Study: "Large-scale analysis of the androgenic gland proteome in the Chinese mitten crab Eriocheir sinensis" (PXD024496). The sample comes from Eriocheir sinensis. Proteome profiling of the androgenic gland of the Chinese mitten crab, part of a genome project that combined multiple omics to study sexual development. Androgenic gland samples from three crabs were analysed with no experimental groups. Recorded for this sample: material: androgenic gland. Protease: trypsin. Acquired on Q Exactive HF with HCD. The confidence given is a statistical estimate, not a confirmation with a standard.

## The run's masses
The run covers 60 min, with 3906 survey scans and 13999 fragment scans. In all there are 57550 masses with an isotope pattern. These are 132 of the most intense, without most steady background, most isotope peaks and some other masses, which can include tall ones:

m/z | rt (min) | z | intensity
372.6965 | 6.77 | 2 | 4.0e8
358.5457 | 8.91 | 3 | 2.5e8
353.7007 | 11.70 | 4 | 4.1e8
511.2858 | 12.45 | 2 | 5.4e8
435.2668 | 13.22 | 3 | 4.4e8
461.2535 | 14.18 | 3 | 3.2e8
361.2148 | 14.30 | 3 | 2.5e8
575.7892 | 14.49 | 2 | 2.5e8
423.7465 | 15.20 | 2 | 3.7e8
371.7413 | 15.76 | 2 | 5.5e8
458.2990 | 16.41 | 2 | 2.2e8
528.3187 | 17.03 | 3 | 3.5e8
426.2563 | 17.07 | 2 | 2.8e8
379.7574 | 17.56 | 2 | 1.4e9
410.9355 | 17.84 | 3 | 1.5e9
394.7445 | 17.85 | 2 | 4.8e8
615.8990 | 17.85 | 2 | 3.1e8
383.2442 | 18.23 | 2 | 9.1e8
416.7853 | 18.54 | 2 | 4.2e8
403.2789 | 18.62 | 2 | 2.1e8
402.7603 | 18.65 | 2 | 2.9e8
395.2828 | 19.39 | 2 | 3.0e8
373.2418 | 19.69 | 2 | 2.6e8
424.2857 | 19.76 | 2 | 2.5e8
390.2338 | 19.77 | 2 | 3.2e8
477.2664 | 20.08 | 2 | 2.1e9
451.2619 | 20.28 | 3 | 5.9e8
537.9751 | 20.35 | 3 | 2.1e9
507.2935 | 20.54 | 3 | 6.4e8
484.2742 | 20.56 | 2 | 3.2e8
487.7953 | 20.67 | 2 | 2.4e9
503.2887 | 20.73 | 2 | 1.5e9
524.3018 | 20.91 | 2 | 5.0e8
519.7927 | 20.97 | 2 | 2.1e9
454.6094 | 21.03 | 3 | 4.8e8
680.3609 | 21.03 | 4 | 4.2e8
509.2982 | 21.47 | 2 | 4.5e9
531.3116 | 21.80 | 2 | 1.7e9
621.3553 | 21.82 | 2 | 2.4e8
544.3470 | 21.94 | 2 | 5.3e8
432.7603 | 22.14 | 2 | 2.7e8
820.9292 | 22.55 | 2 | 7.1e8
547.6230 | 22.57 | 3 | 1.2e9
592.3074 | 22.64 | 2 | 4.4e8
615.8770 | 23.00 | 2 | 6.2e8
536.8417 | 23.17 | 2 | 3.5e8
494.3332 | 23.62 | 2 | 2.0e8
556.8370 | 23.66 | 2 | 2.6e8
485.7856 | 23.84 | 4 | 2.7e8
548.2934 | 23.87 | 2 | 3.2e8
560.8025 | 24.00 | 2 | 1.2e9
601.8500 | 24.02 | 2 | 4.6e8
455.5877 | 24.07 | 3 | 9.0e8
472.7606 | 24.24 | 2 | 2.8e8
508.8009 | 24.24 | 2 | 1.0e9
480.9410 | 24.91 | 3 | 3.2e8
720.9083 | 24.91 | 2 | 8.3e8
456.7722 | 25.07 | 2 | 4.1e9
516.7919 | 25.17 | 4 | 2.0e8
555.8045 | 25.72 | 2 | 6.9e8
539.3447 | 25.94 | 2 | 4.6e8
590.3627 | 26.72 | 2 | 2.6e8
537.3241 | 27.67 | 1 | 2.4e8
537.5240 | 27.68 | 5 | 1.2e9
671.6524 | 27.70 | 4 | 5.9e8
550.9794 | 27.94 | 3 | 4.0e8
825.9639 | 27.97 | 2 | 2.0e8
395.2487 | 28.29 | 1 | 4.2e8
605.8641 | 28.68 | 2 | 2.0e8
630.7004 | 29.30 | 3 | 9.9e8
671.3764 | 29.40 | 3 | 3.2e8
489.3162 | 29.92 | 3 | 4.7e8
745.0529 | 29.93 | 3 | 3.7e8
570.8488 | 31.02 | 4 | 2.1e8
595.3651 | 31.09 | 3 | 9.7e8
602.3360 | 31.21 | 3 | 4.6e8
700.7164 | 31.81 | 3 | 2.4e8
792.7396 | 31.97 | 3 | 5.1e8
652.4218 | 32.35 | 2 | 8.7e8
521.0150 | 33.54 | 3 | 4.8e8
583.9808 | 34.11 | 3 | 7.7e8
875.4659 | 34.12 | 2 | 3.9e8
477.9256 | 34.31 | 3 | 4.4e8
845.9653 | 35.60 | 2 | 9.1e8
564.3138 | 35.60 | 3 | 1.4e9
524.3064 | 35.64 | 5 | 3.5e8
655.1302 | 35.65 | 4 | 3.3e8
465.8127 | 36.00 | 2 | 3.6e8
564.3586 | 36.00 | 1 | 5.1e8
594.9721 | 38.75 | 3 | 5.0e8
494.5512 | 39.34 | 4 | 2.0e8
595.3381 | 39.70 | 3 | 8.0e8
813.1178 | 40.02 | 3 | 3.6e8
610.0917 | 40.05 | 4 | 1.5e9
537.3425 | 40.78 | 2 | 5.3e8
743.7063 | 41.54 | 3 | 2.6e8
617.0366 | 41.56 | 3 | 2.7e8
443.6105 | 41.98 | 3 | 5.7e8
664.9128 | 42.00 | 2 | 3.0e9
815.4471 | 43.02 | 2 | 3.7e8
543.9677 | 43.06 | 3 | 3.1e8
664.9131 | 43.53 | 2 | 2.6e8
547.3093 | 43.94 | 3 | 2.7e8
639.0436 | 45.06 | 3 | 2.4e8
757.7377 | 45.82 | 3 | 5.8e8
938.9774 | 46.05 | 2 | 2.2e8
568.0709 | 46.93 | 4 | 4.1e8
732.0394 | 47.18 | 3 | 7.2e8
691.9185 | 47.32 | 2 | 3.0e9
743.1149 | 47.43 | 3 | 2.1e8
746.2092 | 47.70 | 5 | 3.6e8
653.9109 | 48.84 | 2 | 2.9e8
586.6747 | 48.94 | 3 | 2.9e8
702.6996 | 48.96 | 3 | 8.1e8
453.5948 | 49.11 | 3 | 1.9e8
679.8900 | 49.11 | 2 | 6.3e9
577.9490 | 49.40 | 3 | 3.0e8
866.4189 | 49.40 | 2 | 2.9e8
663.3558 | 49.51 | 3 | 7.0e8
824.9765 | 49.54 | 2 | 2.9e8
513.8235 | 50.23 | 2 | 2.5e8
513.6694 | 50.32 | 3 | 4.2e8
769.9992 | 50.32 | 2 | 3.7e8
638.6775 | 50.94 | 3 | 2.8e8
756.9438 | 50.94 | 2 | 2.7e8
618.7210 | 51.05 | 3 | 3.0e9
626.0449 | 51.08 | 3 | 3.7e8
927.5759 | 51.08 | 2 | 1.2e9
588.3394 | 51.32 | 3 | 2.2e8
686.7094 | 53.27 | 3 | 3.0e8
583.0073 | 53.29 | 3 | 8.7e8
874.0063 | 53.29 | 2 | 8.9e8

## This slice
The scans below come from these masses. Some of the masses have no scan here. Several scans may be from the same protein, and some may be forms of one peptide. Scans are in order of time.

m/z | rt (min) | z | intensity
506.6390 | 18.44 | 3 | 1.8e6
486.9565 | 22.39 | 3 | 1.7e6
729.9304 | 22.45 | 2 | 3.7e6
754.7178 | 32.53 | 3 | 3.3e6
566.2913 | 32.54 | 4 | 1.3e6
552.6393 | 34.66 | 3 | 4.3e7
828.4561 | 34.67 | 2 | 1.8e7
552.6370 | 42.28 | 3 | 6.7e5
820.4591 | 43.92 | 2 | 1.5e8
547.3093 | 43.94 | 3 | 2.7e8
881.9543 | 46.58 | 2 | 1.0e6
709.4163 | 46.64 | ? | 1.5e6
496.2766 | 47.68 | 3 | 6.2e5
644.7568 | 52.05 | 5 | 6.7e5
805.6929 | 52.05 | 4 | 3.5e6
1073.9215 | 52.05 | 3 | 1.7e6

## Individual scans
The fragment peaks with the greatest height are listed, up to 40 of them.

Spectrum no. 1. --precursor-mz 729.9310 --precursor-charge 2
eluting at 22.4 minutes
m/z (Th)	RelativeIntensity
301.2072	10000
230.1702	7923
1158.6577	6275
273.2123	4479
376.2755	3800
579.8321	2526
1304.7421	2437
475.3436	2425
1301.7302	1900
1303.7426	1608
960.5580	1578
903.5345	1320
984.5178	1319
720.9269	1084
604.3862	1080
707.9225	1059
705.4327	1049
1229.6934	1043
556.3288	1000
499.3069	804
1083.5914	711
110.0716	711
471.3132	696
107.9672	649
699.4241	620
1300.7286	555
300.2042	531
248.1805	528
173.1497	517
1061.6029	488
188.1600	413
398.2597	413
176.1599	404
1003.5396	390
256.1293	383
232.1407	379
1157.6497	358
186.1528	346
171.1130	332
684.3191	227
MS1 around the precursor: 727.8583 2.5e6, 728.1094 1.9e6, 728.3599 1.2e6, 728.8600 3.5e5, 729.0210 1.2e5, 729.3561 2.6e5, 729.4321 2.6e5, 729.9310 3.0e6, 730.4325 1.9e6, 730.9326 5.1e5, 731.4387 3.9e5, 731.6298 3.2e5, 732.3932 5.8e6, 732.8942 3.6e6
Proposed peptide: (tmt)-APTGPTTEVK(tmt)
Posterior probability: 99%
Peaks accounted for: 376.2755 y_1+, 475.3436 y_2+, 604.3862 y_3+, 705.4327 y_4+, 903.5345 y_6+, 960.5580 y_7+, 1061.6029 y_8+, 1158.6577 y_9+, 579.8321 y_9++, 301.2072 b_1+, 398.2597 b_2+, 499.3069 b_3+, 556.3288 b_4+, 984.5178 b_8+, 1083.5914 b_9+, 273.2123 a_1+, 471.3132 a_3+, 720.9269 prec-H2O++, 256.1293 PTG internal, 230.1702 whole tag

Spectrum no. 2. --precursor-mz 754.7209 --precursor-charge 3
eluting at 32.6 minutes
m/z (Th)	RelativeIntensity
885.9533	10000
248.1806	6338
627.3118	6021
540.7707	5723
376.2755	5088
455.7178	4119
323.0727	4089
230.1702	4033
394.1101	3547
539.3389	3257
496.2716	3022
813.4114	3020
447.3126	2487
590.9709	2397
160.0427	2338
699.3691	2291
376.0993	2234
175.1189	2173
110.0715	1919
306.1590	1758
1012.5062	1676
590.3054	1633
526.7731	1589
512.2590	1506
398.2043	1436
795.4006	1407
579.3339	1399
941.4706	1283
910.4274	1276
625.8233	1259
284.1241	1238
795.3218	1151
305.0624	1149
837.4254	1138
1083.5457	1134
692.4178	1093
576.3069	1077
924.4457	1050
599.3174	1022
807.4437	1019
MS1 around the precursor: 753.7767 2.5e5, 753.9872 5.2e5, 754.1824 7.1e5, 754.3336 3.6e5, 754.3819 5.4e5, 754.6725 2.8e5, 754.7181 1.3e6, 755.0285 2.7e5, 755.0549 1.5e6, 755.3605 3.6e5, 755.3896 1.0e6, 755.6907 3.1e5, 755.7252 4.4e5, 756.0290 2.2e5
Proposed peptide: (tmt)-EHMPAN(deam)IGVAAQNC(cam)YK(tmt)
Posterior probability: 99%
Peaks accounted for: 376.2755 y_1+, 539.3389 y_2+, 699.3691 y_3+, 813.4114 y_4+, 941.4706 y_5+, 1012.5062 y_6+, 1083.5457 y_7+, 496.2716 b_2+, 627.3118 b_3+, 795.4006 b_5+, 398.2043 b_5++, 910.4274 b_6+, 455.7178 b_6++, 512.2590 b_7++, 540.7707 b_8++, 590.3054 b_9++, 625.8233 b_10++, 924.4457 y_5-NH3+, 599.3174 a_3+, 284.1241 PAN(deam) internal, 110.0715 imm. H, 230.1702 whole tag

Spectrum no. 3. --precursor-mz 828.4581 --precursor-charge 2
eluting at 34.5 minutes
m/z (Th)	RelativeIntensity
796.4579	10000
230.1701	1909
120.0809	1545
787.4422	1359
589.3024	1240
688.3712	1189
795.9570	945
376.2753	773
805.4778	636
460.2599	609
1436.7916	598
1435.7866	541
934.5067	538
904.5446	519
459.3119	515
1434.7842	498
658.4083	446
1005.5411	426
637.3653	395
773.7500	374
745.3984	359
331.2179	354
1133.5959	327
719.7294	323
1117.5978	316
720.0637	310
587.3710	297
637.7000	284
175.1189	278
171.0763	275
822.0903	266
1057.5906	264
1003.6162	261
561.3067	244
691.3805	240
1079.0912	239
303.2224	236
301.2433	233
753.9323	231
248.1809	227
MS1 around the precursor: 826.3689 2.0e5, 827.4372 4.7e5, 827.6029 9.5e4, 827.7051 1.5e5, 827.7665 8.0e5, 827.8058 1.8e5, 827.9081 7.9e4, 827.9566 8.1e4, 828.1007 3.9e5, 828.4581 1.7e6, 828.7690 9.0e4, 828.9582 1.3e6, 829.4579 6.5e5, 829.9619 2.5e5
Proposed peptide: (tmt)-TEEVVFAQM(ox)K(tmt)
Posterior probability: 99%
Peaks accounted for: 376.2753 y_1+, 331.2179 b_1+, 460.2599 b_2+, 589.3024 b_3+, 688.3712 b_4+, 787.4422 b_5+, 934.5067 b_6+, 1005.5411 b_7+, 1133.5959 b_8+, 459.3119 y_2-CH4SO+, 587.3710 y_3-CH4SO+, 658.4083 y_4-CH4SO+, 805.4778 y_5-CH4SO+, 904.5446 y_6-CH4SO+, 1003.6162 y_7-CH4SO+, 303.2224 a_1+, 561.3067 a_3+, 796.4579 prec-CH4SO++, 120.0809 imm. F, 230.1701 whole tag

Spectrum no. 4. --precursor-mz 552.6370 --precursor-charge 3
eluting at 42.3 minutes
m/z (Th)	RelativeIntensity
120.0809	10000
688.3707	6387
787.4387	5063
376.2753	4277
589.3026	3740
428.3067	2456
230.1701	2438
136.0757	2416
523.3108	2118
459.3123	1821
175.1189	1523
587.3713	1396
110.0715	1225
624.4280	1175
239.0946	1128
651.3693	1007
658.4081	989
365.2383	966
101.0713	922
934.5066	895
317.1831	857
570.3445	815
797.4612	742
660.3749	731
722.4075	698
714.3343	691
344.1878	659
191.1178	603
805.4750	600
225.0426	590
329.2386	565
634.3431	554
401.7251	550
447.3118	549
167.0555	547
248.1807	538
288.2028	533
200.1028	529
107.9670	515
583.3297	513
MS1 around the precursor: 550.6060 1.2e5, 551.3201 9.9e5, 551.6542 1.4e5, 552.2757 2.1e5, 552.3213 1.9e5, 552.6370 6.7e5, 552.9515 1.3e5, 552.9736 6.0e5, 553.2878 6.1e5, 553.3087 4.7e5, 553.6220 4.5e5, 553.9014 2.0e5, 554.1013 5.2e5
Same neutral mass as scan 3, at another charge, but 8 min later. The peaks in common include that scan's b_3+, b_4+, b_5+, b_6+ and y_1+.
Proposed peptide: (tmt)-TEEVVFAQM(ox)K(tmt)
Posterior probability: 90%
Peaks accounted for: 376.2753 y_1+, 523.3108 y_2+, 651.3693 y_3+, 722.4075 y_4+, 589.3026 b_3+, 688.3707 b_4+, 787.4387 b_5+, 934.5066 b_6+, 459.3123 y_2-CH4SO+, 587.3713 y_3-CH4SO+, 634.3431 y_3-NH3+, 658.4081 y_4-CH4SO+, 805.4750 y_5-CH4SO+, 660.3749 a_4+, 200.1028 AQ internal, 101.0713 imm. Q, 120.0809 imm. F, 230.1701 whole tag

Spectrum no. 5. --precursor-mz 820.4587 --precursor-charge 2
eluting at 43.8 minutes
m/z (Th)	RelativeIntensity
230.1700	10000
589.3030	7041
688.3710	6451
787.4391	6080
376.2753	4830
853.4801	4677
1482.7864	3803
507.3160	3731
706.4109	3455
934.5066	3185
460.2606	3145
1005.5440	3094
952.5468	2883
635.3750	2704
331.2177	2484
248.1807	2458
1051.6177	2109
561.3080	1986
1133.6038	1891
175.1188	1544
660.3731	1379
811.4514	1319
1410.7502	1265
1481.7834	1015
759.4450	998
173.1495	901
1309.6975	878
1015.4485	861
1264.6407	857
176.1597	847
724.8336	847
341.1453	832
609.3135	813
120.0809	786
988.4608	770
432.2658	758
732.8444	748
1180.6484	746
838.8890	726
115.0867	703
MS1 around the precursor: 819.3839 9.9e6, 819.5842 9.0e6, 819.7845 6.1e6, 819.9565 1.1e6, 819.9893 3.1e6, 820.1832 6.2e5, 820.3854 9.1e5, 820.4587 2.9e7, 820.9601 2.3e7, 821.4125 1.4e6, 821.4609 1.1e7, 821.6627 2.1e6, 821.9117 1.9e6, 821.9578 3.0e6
Against scan 4, the neutral mass is about 15.99 Da lighter. Recurring here: scan 4's b_3+, b_4+, b_5+, b_6+ and y_1+. Shifted by that mass: that scan's y_2+ to 507.3160, y_3+ to 635.3750, y_4+ to 706.4109.
Proposed peptide: (tmt)-TEEVVFAQMK(tmt)
Posterior probability: 99%
Peaks accounted for: 376.2753 y_1+, 507.3160 y_2+, 635.3750 y_3+, 706.4109 y_4+, 853.4801 y_5+, 952.5468 y_6+, 1051.6177 y_7+, 1180.6484 y_8+, 1309.6975 y_9+, 331.2177 b_1+, 460.2606 b_2+, 589.3030 b_3+, 688.3710 b_4+, 787.4391 b_5+, 934.5066 b_6+, 1005.5440 b_7+, 1133.6038 b_8+, 1264.6407 b_9+, 432.2658 a_2+, 561.3080 a_3+, 660.3731 a_4+, 759.4450 a_5+, 811.4514 prec-H2O++, 120.0809 imm. F, 230.1700 whole tag

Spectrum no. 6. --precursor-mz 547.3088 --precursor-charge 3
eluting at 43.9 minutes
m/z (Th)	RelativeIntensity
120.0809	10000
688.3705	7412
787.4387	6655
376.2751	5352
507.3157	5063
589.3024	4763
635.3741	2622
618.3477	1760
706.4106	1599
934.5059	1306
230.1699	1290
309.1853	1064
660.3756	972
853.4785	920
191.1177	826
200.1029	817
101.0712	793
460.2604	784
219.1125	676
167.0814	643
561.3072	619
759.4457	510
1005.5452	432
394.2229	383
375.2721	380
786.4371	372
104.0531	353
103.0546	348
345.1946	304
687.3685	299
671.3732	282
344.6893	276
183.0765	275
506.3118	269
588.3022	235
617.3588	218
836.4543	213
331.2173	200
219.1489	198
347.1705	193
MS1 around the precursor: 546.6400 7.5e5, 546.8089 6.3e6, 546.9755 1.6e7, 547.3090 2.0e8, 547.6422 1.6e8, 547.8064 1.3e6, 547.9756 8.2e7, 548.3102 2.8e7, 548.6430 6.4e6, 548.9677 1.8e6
The same neutral mass as scan 5, at another charge and at about the same time. Recurring here: scan 5's b_5+, b_6+, b_7+, y_1+, y_2+, y_3+, y_4+ and y_5+.
Proposed peptide: (tmt)-TEEVVFAQMK(tmt)
Posterior probability: 99%
Peaks accounted for: 376.2751 y_1+, 507.3157 y_2+, 635.3741 y_3+, 706.4106 y_4+, 853.4785 y_5+, 394.2229 y_8+++, 331.2173 b_1+, 460.2604 b_2+, 589.3024 b_3+, 688.3705 b_4+, 787.4387 b_5+, 934.5059 b_6+, 1005.5452 b_7+, 617.3588 y_3-H2O+, 618.3477 y_3-NH3+, 345.1946 y_4-NH3++, 836.4543 y_5-NH3+, 561.3072 a_3+, 660.3756 a_4+, 759.4457 a_5+, 191.1177 FA-CO internal, 200.1029 AQ internal, 219.1125 FA internal, 347.1705 FAQ internal, 101.0712 imm. Q, 104.0531 imm. M, 120.0809 imm. F, 230.1699 whole tag

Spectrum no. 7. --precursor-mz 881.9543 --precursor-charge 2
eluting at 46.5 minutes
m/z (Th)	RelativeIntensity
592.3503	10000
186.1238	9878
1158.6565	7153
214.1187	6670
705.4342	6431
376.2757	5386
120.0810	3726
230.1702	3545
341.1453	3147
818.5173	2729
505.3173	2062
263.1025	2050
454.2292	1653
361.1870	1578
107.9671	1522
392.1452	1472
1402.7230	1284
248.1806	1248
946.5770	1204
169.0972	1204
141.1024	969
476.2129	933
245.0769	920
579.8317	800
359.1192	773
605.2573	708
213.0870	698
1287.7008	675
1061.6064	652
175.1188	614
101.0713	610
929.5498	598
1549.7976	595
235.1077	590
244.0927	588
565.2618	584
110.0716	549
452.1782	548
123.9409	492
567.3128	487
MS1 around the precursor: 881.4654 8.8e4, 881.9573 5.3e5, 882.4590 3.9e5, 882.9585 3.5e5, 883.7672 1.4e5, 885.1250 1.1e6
Proposed peptide: NVFDEPDQLISEK(tmt)
Posterior probability: 99%
Peaks accounted for: 376.2757 y_1+, 505.3173 y_2+, 592.3503 y_3+, 705.4342 y_4+, 818.5173 y_5+, 946.5770 y_6+, 1061.6064 y_7+, 1158.6565 y_8+, 579.8317 y_8++, 1287.7008 y_9+, 1402.7230 y_10+, 1549.7976 y_11+, 214.1187 b_2+, 361.1870 b_3+, 476.2129 b_4+, 605.2573 b_5+, 929.5498 y_6-NH3+, 186.1238 a_2+, 213.0870 PD internal, 235.1077 FD-CO internal, 244.0927 DQ internal, 245.0769 DE internal, 263.1025 FD internal, 341.1453 PDQ internal, 392.1452 FDE internal, 454.2292 PDQL internal, 567.3128 PDQLI internal, 101.0713 imm. Q, 120.0810 imm. F, 230.1702 whole tag

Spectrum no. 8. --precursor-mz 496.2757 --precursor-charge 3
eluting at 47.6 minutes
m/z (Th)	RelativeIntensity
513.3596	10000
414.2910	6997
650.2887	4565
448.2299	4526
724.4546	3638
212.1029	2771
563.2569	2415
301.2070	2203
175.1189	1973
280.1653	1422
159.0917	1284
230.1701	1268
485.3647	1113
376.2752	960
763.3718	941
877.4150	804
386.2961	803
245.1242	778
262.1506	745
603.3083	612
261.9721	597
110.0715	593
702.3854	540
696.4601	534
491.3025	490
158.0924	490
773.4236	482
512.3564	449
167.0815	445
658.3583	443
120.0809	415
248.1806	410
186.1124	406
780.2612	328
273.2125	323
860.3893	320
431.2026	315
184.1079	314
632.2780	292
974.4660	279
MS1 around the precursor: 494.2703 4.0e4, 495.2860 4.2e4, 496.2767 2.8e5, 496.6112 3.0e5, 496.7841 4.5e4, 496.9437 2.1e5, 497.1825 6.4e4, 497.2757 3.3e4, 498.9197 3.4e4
Proposed peptide: (tmt)-ALVPNISDWSR
Posterior probability: 99%
Peaks accounted for: 175.1189 y_1+, 262.1506 y_2+, 448.2299 y_3+, 563.2569 y_4+, 650.2887 y_5+, 763.3718 y_6+, 877.4150 y_7+, 974.4660 y_8+, 301.2070 b_1+, 414.2910 b_2+, 513.3596 b_3+, 724.4546 b_5+, 158.0924 y_1-NH3+, 245.1242 y_2-NH3+, 431.2026 y_3-NH3+, 632.2780 y_5-H2O+, 860.3893 y_7-NH3+, 273.2125 a_1+, 386.2961 a_2+, 485.3647 a_3+, 696.4601 a_5+, 184.1079 PN-CO internal, 212.1029 PN internal, 159.0917 imm. W, 230.1701 whole tag

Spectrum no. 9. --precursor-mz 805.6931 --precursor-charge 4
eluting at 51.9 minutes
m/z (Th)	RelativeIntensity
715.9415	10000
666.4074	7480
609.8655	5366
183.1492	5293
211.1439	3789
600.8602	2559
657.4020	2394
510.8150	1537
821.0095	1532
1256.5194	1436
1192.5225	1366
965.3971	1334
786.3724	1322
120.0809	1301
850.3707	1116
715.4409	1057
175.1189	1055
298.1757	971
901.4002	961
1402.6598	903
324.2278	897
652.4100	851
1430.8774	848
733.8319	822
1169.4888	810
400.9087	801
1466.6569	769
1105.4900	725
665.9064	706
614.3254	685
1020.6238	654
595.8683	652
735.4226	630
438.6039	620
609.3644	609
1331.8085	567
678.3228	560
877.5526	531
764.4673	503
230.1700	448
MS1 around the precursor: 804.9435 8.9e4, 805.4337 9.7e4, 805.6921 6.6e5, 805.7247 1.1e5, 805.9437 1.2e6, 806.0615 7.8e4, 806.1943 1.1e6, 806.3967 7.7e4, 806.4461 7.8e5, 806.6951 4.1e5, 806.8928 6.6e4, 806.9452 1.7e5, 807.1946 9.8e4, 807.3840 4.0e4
Proposed peptide: (tmt)-K(tmt)VGYNPTIVPILPISGFN(deam)GDNM(ox)LER
Posterior probability: 98%
Peaks accounted for: 175.1189 y_1+, 678.3228 y_5+, 850.3707 y_7+, 965.3971 y_8+, 1169.4888 y_10+, 1256.5194 y_11+, 1466.6569 y_13+, 733.8319 y_13++, 1020.6238 b_5+, 510.8150 b_5++, 609.8655 b_7++, 1331.8085 b_8+, 666.4074 b_8++, 1430.8774 b_9+, 715.9415 b_9++, 764.4673 b_10++, 821.0095 b_11++, 877.5526 b_12++, 614.3254 y_5-CH4SO+, 786.3724 y_7-CH4SO+, 901.4002 y_8-CH4SO+, 1105.4900 y_10-CH4SO+, 1192.5225 y_11-CH4SO+, 1402.6598 y_13-CH4SO+, 600.8602 b_7-H2O++, 657.4020 b_8-H2O++, 183.1492 PI-CO internal, 211.1439 PI internal, 298.1757 PIS internal, 324.2278 PIL internal, 120.0809 imm. F, 230.1700 whole tag

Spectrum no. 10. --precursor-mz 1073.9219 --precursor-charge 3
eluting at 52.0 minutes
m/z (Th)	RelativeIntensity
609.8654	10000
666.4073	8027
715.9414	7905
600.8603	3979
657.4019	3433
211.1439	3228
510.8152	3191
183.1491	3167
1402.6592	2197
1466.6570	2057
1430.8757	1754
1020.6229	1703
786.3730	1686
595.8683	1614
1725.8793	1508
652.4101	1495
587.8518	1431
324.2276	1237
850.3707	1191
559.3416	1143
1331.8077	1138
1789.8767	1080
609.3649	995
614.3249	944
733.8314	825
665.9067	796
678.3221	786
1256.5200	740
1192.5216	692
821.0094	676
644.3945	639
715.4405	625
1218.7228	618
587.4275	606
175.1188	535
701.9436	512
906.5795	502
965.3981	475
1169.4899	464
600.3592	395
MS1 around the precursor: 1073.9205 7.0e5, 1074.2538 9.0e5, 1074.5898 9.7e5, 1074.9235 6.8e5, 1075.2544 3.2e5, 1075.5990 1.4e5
The same neutral mass as scan 9, at another charge and at about the same time. Shared peaks include scan 9's y_1+, y_5+, y_7+, y_8+, y_10+, y_11+, y_13+ and y_13++.
Proposed peptide: (tmt)-K(tmt)VGYNPTIVPILPISGFN(deam)GDNM(ox)LER
Posterior probability: 98%
Peaks accounted for: 175.1188 y_1+, 678.3221 y_5+, 850.3707 y_7+, 965.3981 y_8+, 1169.4899 y_10+, 1256.5200 y_11+, 1466.6570 y_13+, 733.8314 y_13++, 1789.8767 y_16+, 587.4275 b_1+, 906.5795 b_4+, 1020.6229 b_5+, 510.8152 b_5++, 559.3416 b_6++, 1218.7228 b_7+, 609.8654 b_7++, 1331.8077 b_8+, 666.4073 b_8++, 1430.8757 b_9+, 715.9414 b_9++, 821.0094 b_11++, 614.3249 y_5-CH4SO+, 786.3730 y_7-CH4SO+, 1192.5216 y_11-CH4SO+, 1402.6592 y_13-CH4SO+, 1725.8793 y_16-CH4SO+, 600.8603 b_7-H2O++, 657.4019 b_8-H2O++, 183.1491 PI-CO internal, 211.1439 PI internal, 324.2276 PIL internal

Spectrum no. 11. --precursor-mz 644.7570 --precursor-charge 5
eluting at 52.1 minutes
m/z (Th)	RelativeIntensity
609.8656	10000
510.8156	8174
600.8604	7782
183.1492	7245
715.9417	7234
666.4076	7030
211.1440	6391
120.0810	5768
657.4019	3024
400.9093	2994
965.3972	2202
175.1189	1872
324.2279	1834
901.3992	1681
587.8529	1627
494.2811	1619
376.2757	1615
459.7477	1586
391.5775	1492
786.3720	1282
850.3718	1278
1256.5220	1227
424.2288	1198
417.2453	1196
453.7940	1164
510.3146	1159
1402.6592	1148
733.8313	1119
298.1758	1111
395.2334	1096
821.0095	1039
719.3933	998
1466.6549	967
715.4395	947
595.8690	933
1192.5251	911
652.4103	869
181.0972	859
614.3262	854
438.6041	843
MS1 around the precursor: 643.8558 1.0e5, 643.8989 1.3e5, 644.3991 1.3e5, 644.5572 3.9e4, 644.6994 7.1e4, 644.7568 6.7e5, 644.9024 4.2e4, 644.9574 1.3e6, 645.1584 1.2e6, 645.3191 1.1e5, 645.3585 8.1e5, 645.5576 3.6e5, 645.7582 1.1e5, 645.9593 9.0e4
The same neutral mass as scan 10, at another charge and at about the same time. Recurring here: that scan's b_9++, b_11++, y_1+, y_7+, y_8+, y_11+, y_13+ and y_13++.
Proposed peptide: (tmt)-K(tmt)VGYNPTIVPILPISGFN(deam)GDNM(ox)LER
Posterior probability: 98%
Peaks accounted for: 175.1189 y_1+, 417.2453 y_3+, 850.3718 y_7+, 965.3972 y_8+, 1256.5220 y_11+, 1466.6549 y_13+, 733.8313 y_13++, 453.7940 b_4++, 510.8156 b_5++, 609.8656 b_7++, 666.4076 b_8++, 715.9417 b_9++, 821.0095 b_11++, 614.3262 y_5-CH4SO+, 786.3720 y_7-CH4SO+, 901.3992 y_8-CH4SO+, 1192.5251 y_11-CH4SO+, 1402.6592 y_13-CH4SO+, 600.8604 b_7-H2O++, 657.4019 b_8-H2O++, 183.1492 PI-CO internal, 211.1440 PI internal, 298.1758 PIS internal, 324.2279 PIL internal, 120.0810 imm. F

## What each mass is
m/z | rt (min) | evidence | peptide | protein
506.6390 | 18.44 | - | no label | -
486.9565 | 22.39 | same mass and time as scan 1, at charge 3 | (tmt)-APTGPTTEVK(tmt) | Elongation factor 1-alpha (A0A2D1N515)
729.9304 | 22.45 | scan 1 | (tmt)-APTGPTTEVK(tmt) | Elongation factor 1-alpha (A0A2D1N515)
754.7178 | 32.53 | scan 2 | (tmt)-EHMPAN(deam)IGVAAQNC(cam)YK(tmt) | Triosephosphate isomerase (E2IQA7)
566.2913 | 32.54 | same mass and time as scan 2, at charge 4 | (tmt)-EHMPAN(deam)IGVAAQNC(cam)YK(tmt) | Triosephosphate isomerase (E2IQA7)
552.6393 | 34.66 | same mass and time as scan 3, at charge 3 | (tmt)-TEEVVFAQM(ox)K(tmt) | Triosephosphate isomerase (E2IQA7)
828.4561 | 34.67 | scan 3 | (tmt)-TEEVVFAQM(ox)K(tmt) | Triosephosphate isomerase (E2IQA7)
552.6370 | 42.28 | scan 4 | (tmt)-TEEVVFAQM(ox)K(tmt) | Triosephosphate isomerase (E2IQA7)
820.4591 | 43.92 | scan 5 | (tmt)-TEEVVFAQMK(tmt) | Triosephosphate isomerase (E2IQA7)
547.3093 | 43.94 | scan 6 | (tmt)-TEEVVFAQMK(tmt) | Triosephosphate isomerase (E2IQA7)
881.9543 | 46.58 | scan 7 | NVFDEPDQLISEK(tmt) | Triosephosphate isomerase (E2IQA7)
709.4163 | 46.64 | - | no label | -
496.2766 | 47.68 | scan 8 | (tmt)-ALVPNISDWSR | Triosephosphate isomerase (E2IQA7)
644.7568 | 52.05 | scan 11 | (tmt)-K(tmt)VGYNPTIVPILPISGFN(deam)GDNM(ox)LER | Elongation factor 1-alpha (A0A2D1N515)
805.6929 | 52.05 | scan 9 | (tmt)-K(tmt)VGYNPTIVPILPISGFN(deam)GDNM(ox)LER | Elongation factor 1-alpha (A0A2D1N515)
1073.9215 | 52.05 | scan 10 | (tmt)-K(tmt)VGYNPTIVPILPISGFN(deam)GDNM(ox)LER | Elongation factor 1-alpha (A0A2D1N515)

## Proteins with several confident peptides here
- Scans 1, 9, 10 and 11: 2 peptides of Elongation factor 1-alpha (A0A2D1N515, Eriocheir sinensis). These scans cover residues 180-204 and 281-290 of its 461 residues.
- Scans 2, 3, 4, 5, 6, 7 and 8: 4 peptides of Triosephosphate isomerase (E2IQA7, Eriocheir sinensis). These scans cover residues 53-68, 100-112 and 139-159 of its 248 residues.